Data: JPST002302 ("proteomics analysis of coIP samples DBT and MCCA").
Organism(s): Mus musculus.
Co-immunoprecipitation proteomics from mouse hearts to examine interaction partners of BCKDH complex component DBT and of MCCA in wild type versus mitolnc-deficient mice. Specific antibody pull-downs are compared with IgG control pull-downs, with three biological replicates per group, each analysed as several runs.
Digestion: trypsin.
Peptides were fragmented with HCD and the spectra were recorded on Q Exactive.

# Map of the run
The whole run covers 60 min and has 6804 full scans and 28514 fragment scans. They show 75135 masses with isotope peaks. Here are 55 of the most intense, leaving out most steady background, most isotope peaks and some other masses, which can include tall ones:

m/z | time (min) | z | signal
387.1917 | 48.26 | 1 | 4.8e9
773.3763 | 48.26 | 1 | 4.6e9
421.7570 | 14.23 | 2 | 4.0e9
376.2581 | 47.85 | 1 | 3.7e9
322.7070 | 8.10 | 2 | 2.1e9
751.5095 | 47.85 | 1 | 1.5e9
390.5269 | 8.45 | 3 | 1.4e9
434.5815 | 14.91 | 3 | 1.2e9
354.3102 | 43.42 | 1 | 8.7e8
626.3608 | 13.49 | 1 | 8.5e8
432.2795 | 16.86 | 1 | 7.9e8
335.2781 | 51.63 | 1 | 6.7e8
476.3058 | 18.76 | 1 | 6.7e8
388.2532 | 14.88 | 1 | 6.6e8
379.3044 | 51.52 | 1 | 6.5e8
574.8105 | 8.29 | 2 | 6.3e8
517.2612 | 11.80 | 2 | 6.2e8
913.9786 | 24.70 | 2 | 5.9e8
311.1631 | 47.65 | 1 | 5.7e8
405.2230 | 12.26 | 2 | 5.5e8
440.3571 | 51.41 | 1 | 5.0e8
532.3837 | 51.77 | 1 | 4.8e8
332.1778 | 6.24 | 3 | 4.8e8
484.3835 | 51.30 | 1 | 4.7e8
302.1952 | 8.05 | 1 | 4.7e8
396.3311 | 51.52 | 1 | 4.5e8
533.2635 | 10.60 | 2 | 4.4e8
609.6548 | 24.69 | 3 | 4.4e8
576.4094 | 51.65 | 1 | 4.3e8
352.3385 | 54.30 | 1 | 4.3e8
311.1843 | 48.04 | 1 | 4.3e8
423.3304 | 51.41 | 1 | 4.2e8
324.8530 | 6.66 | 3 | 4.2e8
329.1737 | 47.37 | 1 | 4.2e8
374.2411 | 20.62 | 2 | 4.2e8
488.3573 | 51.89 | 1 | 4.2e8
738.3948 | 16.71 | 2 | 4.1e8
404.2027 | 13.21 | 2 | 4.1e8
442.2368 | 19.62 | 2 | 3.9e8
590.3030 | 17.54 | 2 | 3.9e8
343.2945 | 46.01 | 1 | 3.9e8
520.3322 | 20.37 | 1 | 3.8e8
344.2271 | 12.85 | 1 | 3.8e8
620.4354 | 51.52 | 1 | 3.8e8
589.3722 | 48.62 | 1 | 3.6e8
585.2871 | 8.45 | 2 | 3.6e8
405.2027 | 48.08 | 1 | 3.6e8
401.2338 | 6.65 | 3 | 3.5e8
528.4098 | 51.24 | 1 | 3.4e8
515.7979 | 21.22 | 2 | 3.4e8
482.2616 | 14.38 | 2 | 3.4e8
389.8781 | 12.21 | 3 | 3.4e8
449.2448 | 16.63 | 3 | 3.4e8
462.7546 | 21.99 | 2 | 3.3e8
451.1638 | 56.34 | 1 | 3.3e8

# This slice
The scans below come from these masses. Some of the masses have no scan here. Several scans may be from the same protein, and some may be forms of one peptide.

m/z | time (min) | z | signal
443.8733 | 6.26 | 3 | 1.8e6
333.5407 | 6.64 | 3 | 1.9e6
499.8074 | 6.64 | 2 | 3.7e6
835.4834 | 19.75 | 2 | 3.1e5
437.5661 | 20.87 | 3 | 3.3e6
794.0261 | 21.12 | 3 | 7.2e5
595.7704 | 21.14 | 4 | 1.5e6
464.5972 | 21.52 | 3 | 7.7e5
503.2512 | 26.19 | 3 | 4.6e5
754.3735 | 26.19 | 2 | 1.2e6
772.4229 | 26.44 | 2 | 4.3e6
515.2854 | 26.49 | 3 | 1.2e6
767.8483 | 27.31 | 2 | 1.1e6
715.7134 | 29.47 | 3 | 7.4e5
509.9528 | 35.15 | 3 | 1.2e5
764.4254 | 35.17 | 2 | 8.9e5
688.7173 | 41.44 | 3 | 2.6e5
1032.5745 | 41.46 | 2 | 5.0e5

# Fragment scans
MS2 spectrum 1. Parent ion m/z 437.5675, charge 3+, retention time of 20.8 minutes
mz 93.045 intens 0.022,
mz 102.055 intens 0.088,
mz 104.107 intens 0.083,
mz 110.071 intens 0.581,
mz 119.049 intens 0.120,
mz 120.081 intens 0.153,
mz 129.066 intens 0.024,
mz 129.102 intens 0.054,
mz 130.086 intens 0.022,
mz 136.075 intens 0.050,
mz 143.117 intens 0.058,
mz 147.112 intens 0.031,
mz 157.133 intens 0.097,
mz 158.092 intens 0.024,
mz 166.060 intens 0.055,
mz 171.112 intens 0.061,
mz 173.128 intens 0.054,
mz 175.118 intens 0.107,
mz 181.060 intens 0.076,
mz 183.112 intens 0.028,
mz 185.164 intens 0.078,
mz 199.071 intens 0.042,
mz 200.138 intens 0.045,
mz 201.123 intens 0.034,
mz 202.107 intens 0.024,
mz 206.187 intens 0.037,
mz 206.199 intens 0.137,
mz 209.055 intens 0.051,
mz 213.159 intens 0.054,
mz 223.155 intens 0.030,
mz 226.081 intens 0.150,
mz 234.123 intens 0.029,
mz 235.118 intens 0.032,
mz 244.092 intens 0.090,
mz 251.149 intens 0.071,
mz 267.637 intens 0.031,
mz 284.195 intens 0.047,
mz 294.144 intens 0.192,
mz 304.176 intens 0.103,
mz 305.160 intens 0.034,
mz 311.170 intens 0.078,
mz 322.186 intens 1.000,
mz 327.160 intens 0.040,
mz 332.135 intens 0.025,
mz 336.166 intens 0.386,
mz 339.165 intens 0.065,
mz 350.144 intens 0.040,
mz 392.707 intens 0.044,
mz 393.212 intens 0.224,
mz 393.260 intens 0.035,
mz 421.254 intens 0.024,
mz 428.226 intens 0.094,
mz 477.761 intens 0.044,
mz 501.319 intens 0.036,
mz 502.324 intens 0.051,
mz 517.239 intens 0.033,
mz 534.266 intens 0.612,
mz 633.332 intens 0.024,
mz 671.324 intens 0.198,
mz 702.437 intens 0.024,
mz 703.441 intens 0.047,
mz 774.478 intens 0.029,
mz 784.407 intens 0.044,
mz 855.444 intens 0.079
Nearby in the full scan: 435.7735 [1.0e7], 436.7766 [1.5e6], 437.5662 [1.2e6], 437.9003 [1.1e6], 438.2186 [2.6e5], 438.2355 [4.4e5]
Suggested sequence: ENLVAIHPDFR 0.99
What each peak is: 322.186 -> y2 | 534.266 -> y4 | 110.071 -> imm. H | 336.166 -> y5²⁺ | 671.324 -> y5 | 120.081 -> imm. F | 226.081 -> b2-H2O | 175.118 -> y1 | 304.176 -> y2-H2O | 428.226 -> y7²⁺ | 244.092 -> b2 | 102.055 -> a1 | 855.444 -> y7 | 185.164 -> LV-CO internal | 251.149 -> IH internal | 339.165 -> b3-H2O | 171.112 -> VA internal | 143.117 -> VA-CO internal | 213.159 -> LV internal | 284.195 -> LVA internal | 477.761 -> y8²⁺ | 392.707 -> y6²⁺ | 784.407 -> y6 | 350.144 -> HPD internal | 327.160 -> y5-H2O²⁺ | 305.160 -> y2-NH3 | 517.239 -> y4-NH3 | 235.118 -> HP internal | 267.637 -> y4²⁺ | 223.155 -> IH-CO internal | 158.092 -> y1-NH3 | 421.254 -> VAIH internal

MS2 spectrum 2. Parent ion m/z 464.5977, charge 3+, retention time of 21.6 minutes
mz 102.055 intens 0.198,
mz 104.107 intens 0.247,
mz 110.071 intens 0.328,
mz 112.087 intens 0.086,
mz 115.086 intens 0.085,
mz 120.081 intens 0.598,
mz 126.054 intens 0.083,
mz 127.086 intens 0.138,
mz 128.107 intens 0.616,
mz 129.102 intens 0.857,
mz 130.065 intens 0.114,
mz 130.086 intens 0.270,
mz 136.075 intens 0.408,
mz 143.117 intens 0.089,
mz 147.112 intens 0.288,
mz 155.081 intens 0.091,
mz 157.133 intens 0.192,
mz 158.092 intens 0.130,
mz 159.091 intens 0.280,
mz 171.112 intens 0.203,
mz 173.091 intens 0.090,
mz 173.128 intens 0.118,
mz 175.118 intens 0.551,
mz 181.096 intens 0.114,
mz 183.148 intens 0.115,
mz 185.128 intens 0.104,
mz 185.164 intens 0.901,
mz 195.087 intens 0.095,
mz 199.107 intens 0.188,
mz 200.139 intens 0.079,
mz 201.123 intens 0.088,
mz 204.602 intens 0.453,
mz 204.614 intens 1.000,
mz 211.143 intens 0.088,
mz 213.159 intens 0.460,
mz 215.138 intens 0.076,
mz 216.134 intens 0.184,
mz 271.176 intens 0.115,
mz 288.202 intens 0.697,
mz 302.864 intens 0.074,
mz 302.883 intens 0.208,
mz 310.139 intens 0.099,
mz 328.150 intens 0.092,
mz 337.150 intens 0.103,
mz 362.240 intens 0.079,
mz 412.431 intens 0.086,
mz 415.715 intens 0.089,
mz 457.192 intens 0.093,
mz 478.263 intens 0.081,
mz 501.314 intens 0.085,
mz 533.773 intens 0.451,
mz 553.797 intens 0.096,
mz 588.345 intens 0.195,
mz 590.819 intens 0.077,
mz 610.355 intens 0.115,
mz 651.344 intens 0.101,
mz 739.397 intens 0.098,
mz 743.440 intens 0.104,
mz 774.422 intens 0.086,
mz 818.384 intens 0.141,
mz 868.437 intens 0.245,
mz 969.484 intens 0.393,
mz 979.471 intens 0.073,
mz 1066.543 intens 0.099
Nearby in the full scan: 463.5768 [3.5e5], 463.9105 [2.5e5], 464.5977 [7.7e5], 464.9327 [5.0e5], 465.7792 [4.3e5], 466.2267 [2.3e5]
Suggested sequence: LVLPTEEFTSKK 0.99
What each peak is: 185.164 -> a2 | 129.102 -> y1-H2O | 120.081 -> imm. F | 213.159 -> b2 | 533.773 -> y9²⁺ | 969.484 -> y8 | 147.112 -> y1 | 130.086 -> y1-NH3 | 868.437 -> y7 | 102.055 -> imm. E | 610.355 -> y5 | 1066.543 -> y9 | 310.139 -> PTE-H2O internal | 739.397 -> y6 | 457.192 -> PTEE internal | 328.150 -> PTE internal | 362.240 -> y3

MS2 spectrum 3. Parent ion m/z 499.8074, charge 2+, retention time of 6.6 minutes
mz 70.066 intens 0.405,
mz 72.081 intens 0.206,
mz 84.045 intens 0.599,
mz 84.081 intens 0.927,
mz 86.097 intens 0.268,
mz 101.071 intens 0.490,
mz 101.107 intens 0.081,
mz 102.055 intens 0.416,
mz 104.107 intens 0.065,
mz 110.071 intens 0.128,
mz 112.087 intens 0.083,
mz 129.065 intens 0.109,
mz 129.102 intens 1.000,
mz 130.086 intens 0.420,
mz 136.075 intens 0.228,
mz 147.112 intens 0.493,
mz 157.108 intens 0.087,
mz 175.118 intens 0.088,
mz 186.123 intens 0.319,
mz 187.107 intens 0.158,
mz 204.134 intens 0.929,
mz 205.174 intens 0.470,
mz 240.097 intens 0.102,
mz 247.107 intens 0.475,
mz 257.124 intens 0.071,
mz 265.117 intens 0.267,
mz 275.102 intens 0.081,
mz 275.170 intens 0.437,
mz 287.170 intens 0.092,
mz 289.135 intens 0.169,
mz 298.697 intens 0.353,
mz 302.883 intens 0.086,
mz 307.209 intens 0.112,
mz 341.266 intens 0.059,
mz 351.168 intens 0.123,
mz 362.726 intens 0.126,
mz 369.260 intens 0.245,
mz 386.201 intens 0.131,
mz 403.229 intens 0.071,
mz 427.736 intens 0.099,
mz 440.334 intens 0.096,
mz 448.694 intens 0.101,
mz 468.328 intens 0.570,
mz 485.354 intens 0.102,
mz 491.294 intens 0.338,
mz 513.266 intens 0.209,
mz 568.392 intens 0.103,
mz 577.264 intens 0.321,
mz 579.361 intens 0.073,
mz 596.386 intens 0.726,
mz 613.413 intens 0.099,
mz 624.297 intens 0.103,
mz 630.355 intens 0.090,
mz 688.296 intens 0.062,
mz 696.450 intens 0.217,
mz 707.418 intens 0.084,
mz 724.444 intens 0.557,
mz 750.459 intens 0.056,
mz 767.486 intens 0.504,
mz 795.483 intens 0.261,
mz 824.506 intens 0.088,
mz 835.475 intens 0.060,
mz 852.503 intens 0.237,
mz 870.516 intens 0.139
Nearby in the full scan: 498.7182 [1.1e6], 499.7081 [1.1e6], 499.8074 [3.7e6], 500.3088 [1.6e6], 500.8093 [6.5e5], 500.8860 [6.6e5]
Suggested sequence: RLVVQQAGK 0.99
What each peak is: 129.102 -> y1-H2O | 204.134 -> y2 | 84.081 -> imm. K-NH3 | 596.386 -> b5 | 84.045 -> imm. Q-NH3 | 468.328 -> b4 | 724.444 -> b6 | 767.486 -> a7 | 147.112 -> y1 | 101.071 -> imm. Q | 275.170 -> y3 | 130.086 -> y1-NH3 | 298.697 -> b5²⁺ | 491.294 -> p-NH3²⁺ | 186.123 -> y2-H2O | 86.097 -> imm. L/I | 795.483 -> b7 | 369.260 -> b3 | 852.503 -> b8 | 696.450 -> a6 | 72.081 -> imm. V | 187.107 -> y2-NH3 | 386.201 -> y4-NH3 | 362.726 -> b6²⁺ | 129.065 -> AG internal | 568.392 -> a5 | 440.334 -> a4 | 630.355 -> y6 | 824.506 -> a8 | 707.418 -> b6-NH3 | 112.087 -> imm. R-NH3 | 101.107 -> imm. K | 579.361 -> b5-NH3 | 257.124 -> QQ internal | 403.229 -> y4 | 835.475 -> b8-NH3 | 341.266 -> a3

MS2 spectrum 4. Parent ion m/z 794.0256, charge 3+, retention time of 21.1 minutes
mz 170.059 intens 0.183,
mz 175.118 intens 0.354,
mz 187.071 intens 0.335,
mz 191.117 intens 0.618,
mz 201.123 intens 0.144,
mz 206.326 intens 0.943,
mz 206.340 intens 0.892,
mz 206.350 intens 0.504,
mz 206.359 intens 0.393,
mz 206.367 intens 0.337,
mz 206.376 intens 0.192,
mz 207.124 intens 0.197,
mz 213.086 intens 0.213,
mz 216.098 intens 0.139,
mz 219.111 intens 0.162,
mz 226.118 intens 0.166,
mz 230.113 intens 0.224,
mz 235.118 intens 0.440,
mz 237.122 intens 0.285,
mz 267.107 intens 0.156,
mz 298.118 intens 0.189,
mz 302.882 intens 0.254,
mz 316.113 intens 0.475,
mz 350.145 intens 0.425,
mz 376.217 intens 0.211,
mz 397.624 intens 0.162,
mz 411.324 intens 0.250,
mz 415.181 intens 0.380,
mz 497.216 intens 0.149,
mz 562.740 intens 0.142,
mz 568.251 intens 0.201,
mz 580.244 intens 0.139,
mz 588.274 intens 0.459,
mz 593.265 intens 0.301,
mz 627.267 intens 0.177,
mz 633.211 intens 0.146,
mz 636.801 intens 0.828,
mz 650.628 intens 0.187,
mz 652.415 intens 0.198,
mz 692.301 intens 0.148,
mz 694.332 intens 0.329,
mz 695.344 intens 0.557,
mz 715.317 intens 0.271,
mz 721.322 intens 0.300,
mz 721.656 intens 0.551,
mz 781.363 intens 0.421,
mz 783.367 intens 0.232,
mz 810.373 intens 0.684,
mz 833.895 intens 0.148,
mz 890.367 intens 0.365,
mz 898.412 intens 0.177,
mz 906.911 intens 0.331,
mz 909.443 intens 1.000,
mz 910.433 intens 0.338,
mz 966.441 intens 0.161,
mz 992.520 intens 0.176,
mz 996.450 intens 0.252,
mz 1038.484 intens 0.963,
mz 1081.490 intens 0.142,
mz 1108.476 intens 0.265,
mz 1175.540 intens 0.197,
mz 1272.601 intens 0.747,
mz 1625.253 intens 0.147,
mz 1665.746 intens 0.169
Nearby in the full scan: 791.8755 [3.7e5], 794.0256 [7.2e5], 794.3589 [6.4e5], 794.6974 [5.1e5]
Suggested sequence: AFPDHFTYEPHEVDATQGYR 0.99
What each peak is: 909.443 -> y8 | 1038.484 -> y9 | 636.801 -> y11²⁺ | 1272.601 -> y11 | 810.373 -> y7 | 191.117 -> a2 | 695.344 -> y6 | 721.656 -> y18³⁺ iso1 | 588.274 -> y10²⁺ | 350.145 -> PDH internal | 415.181 -> EVDA internal | 175.118 -> y1 | 906.911 -> y15²⁺ | 721.322 -> y18³⁺ | 715.317 -> b6 | 1108.476 -> b9 | 568.251 -> b5 | 1175.540 -> y10 | 1665.746 -> y14 | 219.111 -> b2 | 966.441 -> y16-H2O²⁺ | 497.216 -> FPDH internal | 1081.490 -> y18²⁺

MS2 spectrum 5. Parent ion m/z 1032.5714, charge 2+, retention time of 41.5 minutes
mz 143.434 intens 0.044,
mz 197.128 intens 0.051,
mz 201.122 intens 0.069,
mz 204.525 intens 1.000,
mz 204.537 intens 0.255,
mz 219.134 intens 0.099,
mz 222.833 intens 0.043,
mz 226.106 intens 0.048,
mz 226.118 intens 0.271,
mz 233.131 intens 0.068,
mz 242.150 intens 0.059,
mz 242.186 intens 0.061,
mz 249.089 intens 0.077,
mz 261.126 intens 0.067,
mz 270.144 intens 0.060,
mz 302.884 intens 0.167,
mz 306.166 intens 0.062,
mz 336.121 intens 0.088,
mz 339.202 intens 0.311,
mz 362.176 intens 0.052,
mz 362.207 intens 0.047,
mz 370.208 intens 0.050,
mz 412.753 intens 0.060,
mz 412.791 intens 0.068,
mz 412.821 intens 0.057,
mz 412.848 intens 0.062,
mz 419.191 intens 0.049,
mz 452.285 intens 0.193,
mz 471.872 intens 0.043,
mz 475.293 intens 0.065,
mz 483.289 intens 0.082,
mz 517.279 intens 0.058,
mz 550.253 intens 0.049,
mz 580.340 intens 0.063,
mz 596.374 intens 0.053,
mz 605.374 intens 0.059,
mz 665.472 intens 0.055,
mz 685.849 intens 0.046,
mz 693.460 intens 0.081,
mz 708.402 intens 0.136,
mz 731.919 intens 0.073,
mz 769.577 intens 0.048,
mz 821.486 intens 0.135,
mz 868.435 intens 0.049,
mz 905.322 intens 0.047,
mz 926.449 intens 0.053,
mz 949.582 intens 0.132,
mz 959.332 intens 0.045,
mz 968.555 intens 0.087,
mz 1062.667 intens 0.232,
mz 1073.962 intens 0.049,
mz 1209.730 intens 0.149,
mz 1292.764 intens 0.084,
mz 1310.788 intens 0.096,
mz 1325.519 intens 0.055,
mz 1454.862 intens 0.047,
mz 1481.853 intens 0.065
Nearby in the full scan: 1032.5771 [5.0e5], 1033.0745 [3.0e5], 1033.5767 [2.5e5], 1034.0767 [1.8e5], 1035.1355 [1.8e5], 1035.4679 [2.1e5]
Suggested sequence: KIPQILQQIFTSTM[Oxidation]LSSI 0.90
What each peak is: 339.202 -> IPQ internal | 1062.667 -> b9 | 452.285 -> IPQI internal | 1209.730 -> b10 | 708.402 -> PQILQQ internal | 949.582 -> b8 | 219.134 -> y2 | 1310.788 -> b11 | 336.121 -> STM[Oxidation] internal | 1292.764 -> b11-H2O | 483.289 -> QILQ internal | 693.460 -> b6 | 201.122 -> y2-H2O | 580.340 -> PQILQ internal | 306.166 -> y3 | 242.186 -> b2 | 605.374 -> b10²⁺ | 517.279 -> QQIF internal | 665.472 -> a6 | 362.176 -> TM[Oxidation]L internal | 370.208 -> LQQ internal | 362.207 -> IFT internal

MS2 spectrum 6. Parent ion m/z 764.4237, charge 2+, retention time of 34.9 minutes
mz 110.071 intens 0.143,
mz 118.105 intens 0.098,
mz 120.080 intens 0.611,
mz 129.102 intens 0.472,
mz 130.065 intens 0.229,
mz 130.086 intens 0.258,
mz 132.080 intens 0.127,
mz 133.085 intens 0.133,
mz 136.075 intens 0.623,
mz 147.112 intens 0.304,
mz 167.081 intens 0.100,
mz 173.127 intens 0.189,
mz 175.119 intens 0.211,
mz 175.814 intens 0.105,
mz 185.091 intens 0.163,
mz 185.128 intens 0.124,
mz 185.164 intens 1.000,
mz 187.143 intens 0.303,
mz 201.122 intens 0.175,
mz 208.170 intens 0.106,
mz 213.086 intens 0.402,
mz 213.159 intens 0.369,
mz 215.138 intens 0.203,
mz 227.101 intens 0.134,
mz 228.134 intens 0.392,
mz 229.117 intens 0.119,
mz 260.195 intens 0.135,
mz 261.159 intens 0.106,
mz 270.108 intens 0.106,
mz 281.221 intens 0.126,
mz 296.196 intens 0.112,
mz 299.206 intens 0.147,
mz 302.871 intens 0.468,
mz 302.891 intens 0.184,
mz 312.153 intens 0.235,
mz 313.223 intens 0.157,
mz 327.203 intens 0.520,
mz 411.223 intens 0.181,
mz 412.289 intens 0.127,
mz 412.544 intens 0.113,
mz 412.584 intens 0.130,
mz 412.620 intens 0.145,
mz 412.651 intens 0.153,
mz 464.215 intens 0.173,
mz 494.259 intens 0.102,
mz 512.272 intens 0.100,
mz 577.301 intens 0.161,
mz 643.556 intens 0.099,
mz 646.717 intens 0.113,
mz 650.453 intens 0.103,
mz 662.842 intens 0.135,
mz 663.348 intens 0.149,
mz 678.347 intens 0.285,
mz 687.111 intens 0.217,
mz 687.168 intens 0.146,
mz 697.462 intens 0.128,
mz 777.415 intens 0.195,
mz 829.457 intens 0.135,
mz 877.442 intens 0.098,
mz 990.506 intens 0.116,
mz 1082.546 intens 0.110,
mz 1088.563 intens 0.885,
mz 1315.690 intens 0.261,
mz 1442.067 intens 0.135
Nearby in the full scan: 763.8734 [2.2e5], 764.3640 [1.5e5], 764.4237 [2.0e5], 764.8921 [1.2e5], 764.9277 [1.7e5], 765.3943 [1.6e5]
Suggested sequence: VIGGLPDVVTIMEGK 0.99
What each peak is: 185.164 -> a2 | 1088.563 -> y10 | 327.203 -> b4 | 129.102 -> y1-H2O | 228.134 -> IGG internal | 213.159 -> b2 | 147.112 -> y1 | 678.347 -> y6 | 1315.690 -> y13 | 130.086 -> y1-NH3 | 312.153 -> PDV internal | 777.415 -> y7 | 411.223 -> PDVV internal | 464.215 -> y4 | 577.301 -> y5 | 299.206 -> a4 | 512.272 -> PDVVT internal

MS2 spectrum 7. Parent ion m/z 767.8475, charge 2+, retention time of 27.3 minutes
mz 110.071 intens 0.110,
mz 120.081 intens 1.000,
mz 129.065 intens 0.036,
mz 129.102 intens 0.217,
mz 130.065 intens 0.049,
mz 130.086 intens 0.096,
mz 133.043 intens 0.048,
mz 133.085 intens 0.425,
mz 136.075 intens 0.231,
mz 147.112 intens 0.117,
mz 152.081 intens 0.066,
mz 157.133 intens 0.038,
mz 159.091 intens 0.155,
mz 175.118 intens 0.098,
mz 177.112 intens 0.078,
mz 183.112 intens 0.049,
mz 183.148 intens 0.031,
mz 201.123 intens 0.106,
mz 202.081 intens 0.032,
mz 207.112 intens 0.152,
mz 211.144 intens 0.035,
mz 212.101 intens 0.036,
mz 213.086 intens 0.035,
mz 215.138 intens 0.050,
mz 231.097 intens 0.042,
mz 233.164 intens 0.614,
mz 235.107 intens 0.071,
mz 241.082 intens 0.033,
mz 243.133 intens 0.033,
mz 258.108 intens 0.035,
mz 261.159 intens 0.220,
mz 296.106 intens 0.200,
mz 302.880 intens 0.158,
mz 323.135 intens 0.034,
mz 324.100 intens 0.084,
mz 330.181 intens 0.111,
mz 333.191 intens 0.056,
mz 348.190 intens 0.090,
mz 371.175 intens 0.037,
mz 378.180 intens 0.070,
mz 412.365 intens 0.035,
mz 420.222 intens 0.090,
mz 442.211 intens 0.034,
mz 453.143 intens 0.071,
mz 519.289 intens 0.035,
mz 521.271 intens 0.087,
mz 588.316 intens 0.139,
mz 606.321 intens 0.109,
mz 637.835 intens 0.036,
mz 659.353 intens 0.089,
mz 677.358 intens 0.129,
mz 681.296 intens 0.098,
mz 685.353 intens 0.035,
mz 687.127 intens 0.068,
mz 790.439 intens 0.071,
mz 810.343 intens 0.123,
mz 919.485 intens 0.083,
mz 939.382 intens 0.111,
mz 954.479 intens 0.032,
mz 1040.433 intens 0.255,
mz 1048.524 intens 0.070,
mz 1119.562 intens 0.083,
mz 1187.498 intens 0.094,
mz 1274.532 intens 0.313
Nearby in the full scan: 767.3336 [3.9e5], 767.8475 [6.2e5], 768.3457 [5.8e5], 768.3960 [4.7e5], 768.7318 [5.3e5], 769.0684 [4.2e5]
Suggested sequence: FLSFTEEC[Carbamidomethyl]TSWK 0.99
What each peak is: 120.081 -> imm. F | 233.164 -> a2 | 1274.532 -> y10 | 1040.433 -> y8 | 261.159 -> b2 | 129.102 -> y1-H2O | 159.091 -> imm. W | 207.112 -> SF-CO internal | 810.343 -> y6 | 147.112 -> y1 | 330.181 -> b3-H2O | 939.382 -> y7 | 201.123 -> LS internal | 681.296 -> y5 | 130.086 -> y1-NH3 | 1187.498 -> y9 | 420.222 -> y3 | 348.190 -> b3 | 521.271 -> y4 | 235.107 -> SF internal | 333.191 -> y2 | 183.112 -> LS-H2O internal | 133.043 -> imm. C(cam) | 231.097 -> TE internal | 213.086 -> TE-H2O internal

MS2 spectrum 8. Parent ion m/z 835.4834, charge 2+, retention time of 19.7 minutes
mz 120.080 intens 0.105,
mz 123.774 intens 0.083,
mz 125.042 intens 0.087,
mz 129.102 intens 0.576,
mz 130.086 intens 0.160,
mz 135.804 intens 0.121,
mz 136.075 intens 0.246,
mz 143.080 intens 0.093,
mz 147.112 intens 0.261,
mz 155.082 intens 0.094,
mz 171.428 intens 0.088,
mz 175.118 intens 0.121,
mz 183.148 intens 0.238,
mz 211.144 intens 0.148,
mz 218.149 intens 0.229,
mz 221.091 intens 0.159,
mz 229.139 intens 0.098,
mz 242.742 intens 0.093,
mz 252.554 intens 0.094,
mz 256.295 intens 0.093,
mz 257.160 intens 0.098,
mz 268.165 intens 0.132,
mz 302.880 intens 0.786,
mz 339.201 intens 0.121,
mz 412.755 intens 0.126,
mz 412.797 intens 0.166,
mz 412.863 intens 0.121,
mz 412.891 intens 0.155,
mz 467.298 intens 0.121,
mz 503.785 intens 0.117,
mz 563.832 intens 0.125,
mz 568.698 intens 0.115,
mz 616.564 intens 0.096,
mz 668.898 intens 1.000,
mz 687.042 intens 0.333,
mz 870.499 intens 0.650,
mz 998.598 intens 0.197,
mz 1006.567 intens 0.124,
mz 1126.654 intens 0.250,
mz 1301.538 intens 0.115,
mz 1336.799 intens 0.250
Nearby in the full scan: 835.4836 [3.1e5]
Suggested sequence: YGIPIGAKPTNVQLAK 0.90
What each peak is: 668.898 -> y13²⁺ | 870.499 -> y8 | 129.102 -> y1-H2O | 147.112 -> y1 | 1126.654 -> y11 | 1336.799 -> y13 | 136.075 -> imm. Y | 183.148 -> IP-CO internal | 218.149 -> y2 | 998.598 -> y9 | 130.086 -> y1-NH3 | 221.091 -> b2 | 211.144 -> IP internal | 268.165 -> GIP internal | 563.832 -> y11²⁺ | 467.298 -> PIGAK internal | 339.201 -> PIGA internal | 257.160 -> GAK internal

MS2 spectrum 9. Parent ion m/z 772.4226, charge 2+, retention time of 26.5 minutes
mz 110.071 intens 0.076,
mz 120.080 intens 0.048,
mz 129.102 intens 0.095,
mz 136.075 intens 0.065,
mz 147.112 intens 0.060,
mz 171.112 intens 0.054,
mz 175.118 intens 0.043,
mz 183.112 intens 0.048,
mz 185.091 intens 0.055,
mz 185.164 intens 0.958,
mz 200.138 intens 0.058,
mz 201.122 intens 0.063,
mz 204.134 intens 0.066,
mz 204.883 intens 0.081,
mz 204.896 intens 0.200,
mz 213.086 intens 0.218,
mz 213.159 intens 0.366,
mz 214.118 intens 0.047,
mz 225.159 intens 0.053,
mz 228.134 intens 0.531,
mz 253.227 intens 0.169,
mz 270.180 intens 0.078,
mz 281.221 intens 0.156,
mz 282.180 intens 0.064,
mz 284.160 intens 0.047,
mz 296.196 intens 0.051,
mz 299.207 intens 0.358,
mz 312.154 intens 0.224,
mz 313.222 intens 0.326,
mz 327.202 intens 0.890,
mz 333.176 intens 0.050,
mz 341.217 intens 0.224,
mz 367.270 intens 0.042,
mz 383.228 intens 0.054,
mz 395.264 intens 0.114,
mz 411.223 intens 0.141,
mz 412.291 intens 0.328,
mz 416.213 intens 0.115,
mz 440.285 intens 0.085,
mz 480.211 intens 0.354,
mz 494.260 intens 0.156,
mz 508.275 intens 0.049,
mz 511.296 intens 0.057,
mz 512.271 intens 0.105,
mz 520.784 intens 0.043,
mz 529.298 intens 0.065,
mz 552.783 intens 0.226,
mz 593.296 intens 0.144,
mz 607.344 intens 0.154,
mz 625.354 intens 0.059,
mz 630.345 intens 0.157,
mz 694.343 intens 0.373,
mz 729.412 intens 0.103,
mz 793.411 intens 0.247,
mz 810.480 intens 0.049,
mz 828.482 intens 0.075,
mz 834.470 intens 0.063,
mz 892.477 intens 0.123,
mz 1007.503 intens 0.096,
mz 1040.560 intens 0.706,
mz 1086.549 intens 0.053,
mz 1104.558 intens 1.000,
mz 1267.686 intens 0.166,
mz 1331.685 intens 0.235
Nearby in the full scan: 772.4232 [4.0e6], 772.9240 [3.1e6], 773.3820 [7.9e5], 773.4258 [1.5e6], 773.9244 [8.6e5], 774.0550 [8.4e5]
Against scan 6, this peptide measures about 16.00 Da heavier. Shared peaks include that scan's b2, b4 and y1. Moved by the same mass: scan 6's y4 to 480.211, y5 to 593.296, y6 to 694.343, y7 to 793.411, y10 to 1104.558.
Suggested sequence: VIGGLPDVVTIM[Oxidation]EGK 0.99
What each peak is: 1104.558 -> y10 | 185.164 -> a2 | 327.202 -> b4 | 1040.560 -> y10-CH4SO | 228.134 -> IGG internal | 694.343 -> y6 | 213.159 -> b2 | 299.207 -> a4 | 480.211 -> y4 | 412.291 -> a5 | 793.411 -> y7 | 1331.685 -> y13 | 552.783 -> y10²⁺ | 341.217 -> IGGL internal | 312.154 -> PDV internal | 213.086 -> PD internal | 1267.686 -> y13-CH4SO | 630.345 -> y6-CH4SO | 593.296 -> y5 | 411.223 -> PDVV internal | 892.477 -> y8 | 416.213 -> y4-CH4SO | 512.271 -> PDVVT internal | 729.412 -> y7-CH4SO | 1007.503 -> y9 | 129.102 -> y1-H2O | 440.285 -> b5 | 270.180 -> b3 | 828.482 -> y8-CH4SO | 204.134 -> y2 | 529.298 -> y5-CH4SO | 201.122 -> VT internal | 147.112 -> y1 | 625.354 -> PDVVTI internal | 185.091 -> PD-CO internal | 171.112 -> IG internal | 1086.549 -> y10-H2O | 333.176 -> y3 | 183.112 -> VT-H2O internal | 520.784 -> y10-CH4SO²⁺

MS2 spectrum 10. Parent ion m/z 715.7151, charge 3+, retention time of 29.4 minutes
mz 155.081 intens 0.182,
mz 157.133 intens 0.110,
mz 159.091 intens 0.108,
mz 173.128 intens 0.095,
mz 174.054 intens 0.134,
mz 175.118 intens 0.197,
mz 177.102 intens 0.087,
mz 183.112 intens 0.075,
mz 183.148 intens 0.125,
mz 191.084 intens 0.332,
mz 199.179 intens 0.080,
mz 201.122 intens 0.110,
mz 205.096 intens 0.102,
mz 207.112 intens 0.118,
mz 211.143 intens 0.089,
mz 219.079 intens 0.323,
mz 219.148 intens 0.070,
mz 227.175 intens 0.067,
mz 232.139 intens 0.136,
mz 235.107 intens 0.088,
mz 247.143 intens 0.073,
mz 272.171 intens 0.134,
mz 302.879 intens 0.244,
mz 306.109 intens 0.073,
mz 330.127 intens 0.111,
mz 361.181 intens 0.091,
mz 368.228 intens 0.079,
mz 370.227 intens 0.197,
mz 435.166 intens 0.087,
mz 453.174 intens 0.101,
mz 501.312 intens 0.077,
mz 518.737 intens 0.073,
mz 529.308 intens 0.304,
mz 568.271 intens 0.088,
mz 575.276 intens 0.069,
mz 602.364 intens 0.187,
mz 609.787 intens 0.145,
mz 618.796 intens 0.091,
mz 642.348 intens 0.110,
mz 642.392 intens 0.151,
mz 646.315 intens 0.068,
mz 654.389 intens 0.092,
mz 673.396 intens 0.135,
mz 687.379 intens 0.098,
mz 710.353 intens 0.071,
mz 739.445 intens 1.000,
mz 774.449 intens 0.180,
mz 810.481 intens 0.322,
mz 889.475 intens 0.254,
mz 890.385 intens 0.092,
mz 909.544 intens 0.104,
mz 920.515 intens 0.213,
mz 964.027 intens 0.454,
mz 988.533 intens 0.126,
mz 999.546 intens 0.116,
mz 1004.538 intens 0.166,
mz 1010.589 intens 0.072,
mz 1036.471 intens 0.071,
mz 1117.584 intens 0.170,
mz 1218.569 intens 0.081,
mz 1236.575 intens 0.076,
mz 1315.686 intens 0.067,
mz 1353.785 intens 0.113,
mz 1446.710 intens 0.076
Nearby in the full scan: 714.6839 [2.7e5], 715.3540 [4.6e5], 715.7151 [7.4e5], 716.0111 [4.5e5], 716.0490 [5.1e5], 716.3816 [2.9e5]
Suggested sequence: M[Oxidation]ASGSWRPFVTVAPLGSPLR 0.99
What each peak is: 739.445 -> y7 | 964.027 -> y18²⁺ | 191.084 -> a2 | 219.079 -> b2 | 810.481 -> y8 | 529.308 -> y5 | 920.515 -> y17²⁺ | 370.227 -> y7²⁺ | 175.118 -> y1 | 155.081 -> b2-CH4SO | 642.392 -> y6 | 609.787 -> b11-H2O²⁺ | 183.148 -> PL-CO internal | 999.546 -> y19²⁺ | 1353.785 -> y13 | 201.122 -> VT internal | 159.091 -> imm. W | 909.544 -> y9 | 173.128 -> VT-CO internal | 618.796 -> b11²⁺ | 211.143 -> PL internal | 568.271 -> b10²⁺ | 1218.569 -> b11-H2O | 368.228 -> y3-NH3 | 1236.575 -> b11 | 183.112 -> VT-H2O internal | 247.143 -> FV internal | 518.737 -> b9²⁺ | 306.109 -> b3 | 1010.589 -> y10 | 1036.471 -> b9 | 219.148 -> FV-CO internal

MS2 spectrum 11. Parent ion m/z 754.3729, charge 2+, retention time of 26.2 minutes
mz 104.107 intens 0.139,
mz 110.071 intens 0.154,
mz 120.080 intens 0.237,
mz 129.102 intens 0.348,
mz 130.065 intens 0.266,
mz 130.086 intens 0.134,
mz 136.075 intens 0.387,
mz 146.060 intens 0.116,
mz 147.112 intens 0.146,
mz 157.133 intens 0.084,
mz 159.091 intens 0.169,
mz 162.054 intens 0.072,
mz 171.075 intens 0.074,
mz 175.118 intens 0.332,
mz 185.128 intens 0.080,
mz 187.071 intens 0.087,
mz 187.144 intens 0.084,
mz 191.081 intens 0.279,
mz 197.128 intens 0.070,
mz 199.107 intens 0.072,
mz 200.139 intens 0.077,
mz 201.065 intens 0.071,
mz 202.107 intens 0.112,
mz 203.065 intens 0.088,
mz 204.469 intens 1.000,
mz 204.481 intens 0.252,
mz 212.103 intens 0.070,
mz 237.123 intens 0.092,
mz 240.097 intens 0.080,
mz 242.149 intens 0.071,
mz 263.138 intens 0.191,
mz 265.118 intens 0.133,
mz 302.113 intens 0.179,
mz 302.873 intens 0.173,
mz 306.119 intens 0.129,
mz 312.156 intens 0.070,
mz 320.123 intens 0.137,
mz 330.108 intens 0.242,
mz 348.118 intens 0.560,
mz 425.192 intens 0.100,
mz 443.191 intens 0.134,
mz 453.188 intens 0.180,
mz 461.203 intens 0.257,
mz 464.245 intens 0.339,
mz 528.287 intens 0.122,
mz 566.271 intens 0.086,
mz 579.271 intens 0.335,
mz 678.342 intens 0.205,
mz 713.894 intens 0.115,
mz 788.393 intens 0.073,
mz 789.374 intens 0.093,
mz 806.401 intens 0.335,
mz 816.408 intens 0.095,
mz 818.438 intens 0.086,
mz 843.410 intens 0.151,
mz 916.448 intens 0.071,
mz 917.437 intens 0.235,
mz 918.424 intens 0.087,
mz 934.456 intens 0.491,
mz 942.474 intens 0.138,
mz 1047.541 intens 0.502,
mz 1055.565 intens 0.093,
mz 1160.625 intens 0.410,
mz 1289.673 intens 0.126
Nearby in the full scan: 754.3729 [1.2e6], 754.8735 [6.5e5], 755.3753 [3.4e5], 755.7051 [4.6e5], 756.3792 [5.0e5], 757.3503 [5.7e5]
Suggested sequence: [Gln->pyro-Glu]-QGHFIVWEGAPGAR 0.90
What each peak is: 175.118 -> y1 | 120.080 -> imm. F | 453.188 -> b4 | 159.091 -> imm. W | 110.071 -> imm. H | 843.410 -> y8 | 942.474 -> y9 | 306.119 -> b3 | 528.287 -> y6 | 425.192 -> a4 | 1055.565 -> y10 | 566.271 -> b5

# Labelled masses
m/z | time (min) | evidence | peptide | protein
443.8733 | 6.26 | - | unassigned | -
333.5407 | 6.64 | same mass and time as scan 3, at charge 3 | RLVVQQAGK | Obscn
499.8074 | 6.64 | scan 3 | RLVVQQAGK | Obscn
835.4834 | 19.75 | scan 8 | YGIPIGAKPTNVQLAK | Vwa8
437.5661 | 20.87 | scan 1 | ENLVAIHPDFR | Vwa8
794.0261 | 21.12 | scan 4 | AFPDHFTYEPHEVDATQGYR | Gys1
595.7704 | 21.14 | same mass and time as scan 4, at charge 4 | AFPDHFTYEPHEVDATQGYR | Gys1
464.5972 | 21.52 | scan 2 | LVLPTEEFTSKK | Vwa8
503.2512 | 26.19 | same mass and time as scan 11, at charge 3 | [Gln->pyro-Glu]-QGHFIVWEGAPGAR | Obscn
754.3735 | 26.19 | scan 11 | [Gln->pyro-Glu]-QGHFIVWEGAPGAR | Obscn
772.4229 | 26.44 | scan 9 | VIGGLPDVVTIM[Oxidation]EGK | Myom2
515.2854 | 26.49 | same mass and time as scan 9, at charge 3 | VIGGLPDVVTIM[Oxidation]EGK | Myom2
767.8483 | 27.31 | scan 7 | FLSFTEEC[Carbamidomethyl]TSWK | Vwa8
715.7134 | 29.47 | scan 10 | M[Oxidation]ASGSWRPFVTVAPLGSPLR | Vwa8
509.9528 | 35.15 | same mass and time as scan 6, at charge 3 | VIGGLPDVVTIMEGK | Myom2
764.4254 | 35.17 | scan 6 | VIGGLPDVVTIMEGK | Myom2
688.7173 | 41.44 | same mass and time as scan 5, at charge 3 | KIPQILQQIFTSTM[Oxidation]LSSI | Vwa8
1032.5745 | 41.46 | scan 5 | KIPQILQQIFTSTM[Oxidation]LSSI | Vwa8

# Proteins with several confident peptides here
- Scans 1, 2, 5, 7, 8 and 10: 6 peptides of von Willebrand factor A domain-containing protein 8 (Vwa8, Q8CC88). These scans cover residues 887-897, 1022-1037, 1093-1104, 1159-1178, 1204-1215 and 1888-1905 of its 1905 residues.
- Scans 3 and 11: 2 peptides of Obscurin (Obscn, A2AAJ9). These scans cover residues 919-927 and 6848-6861 of its 8886 residues.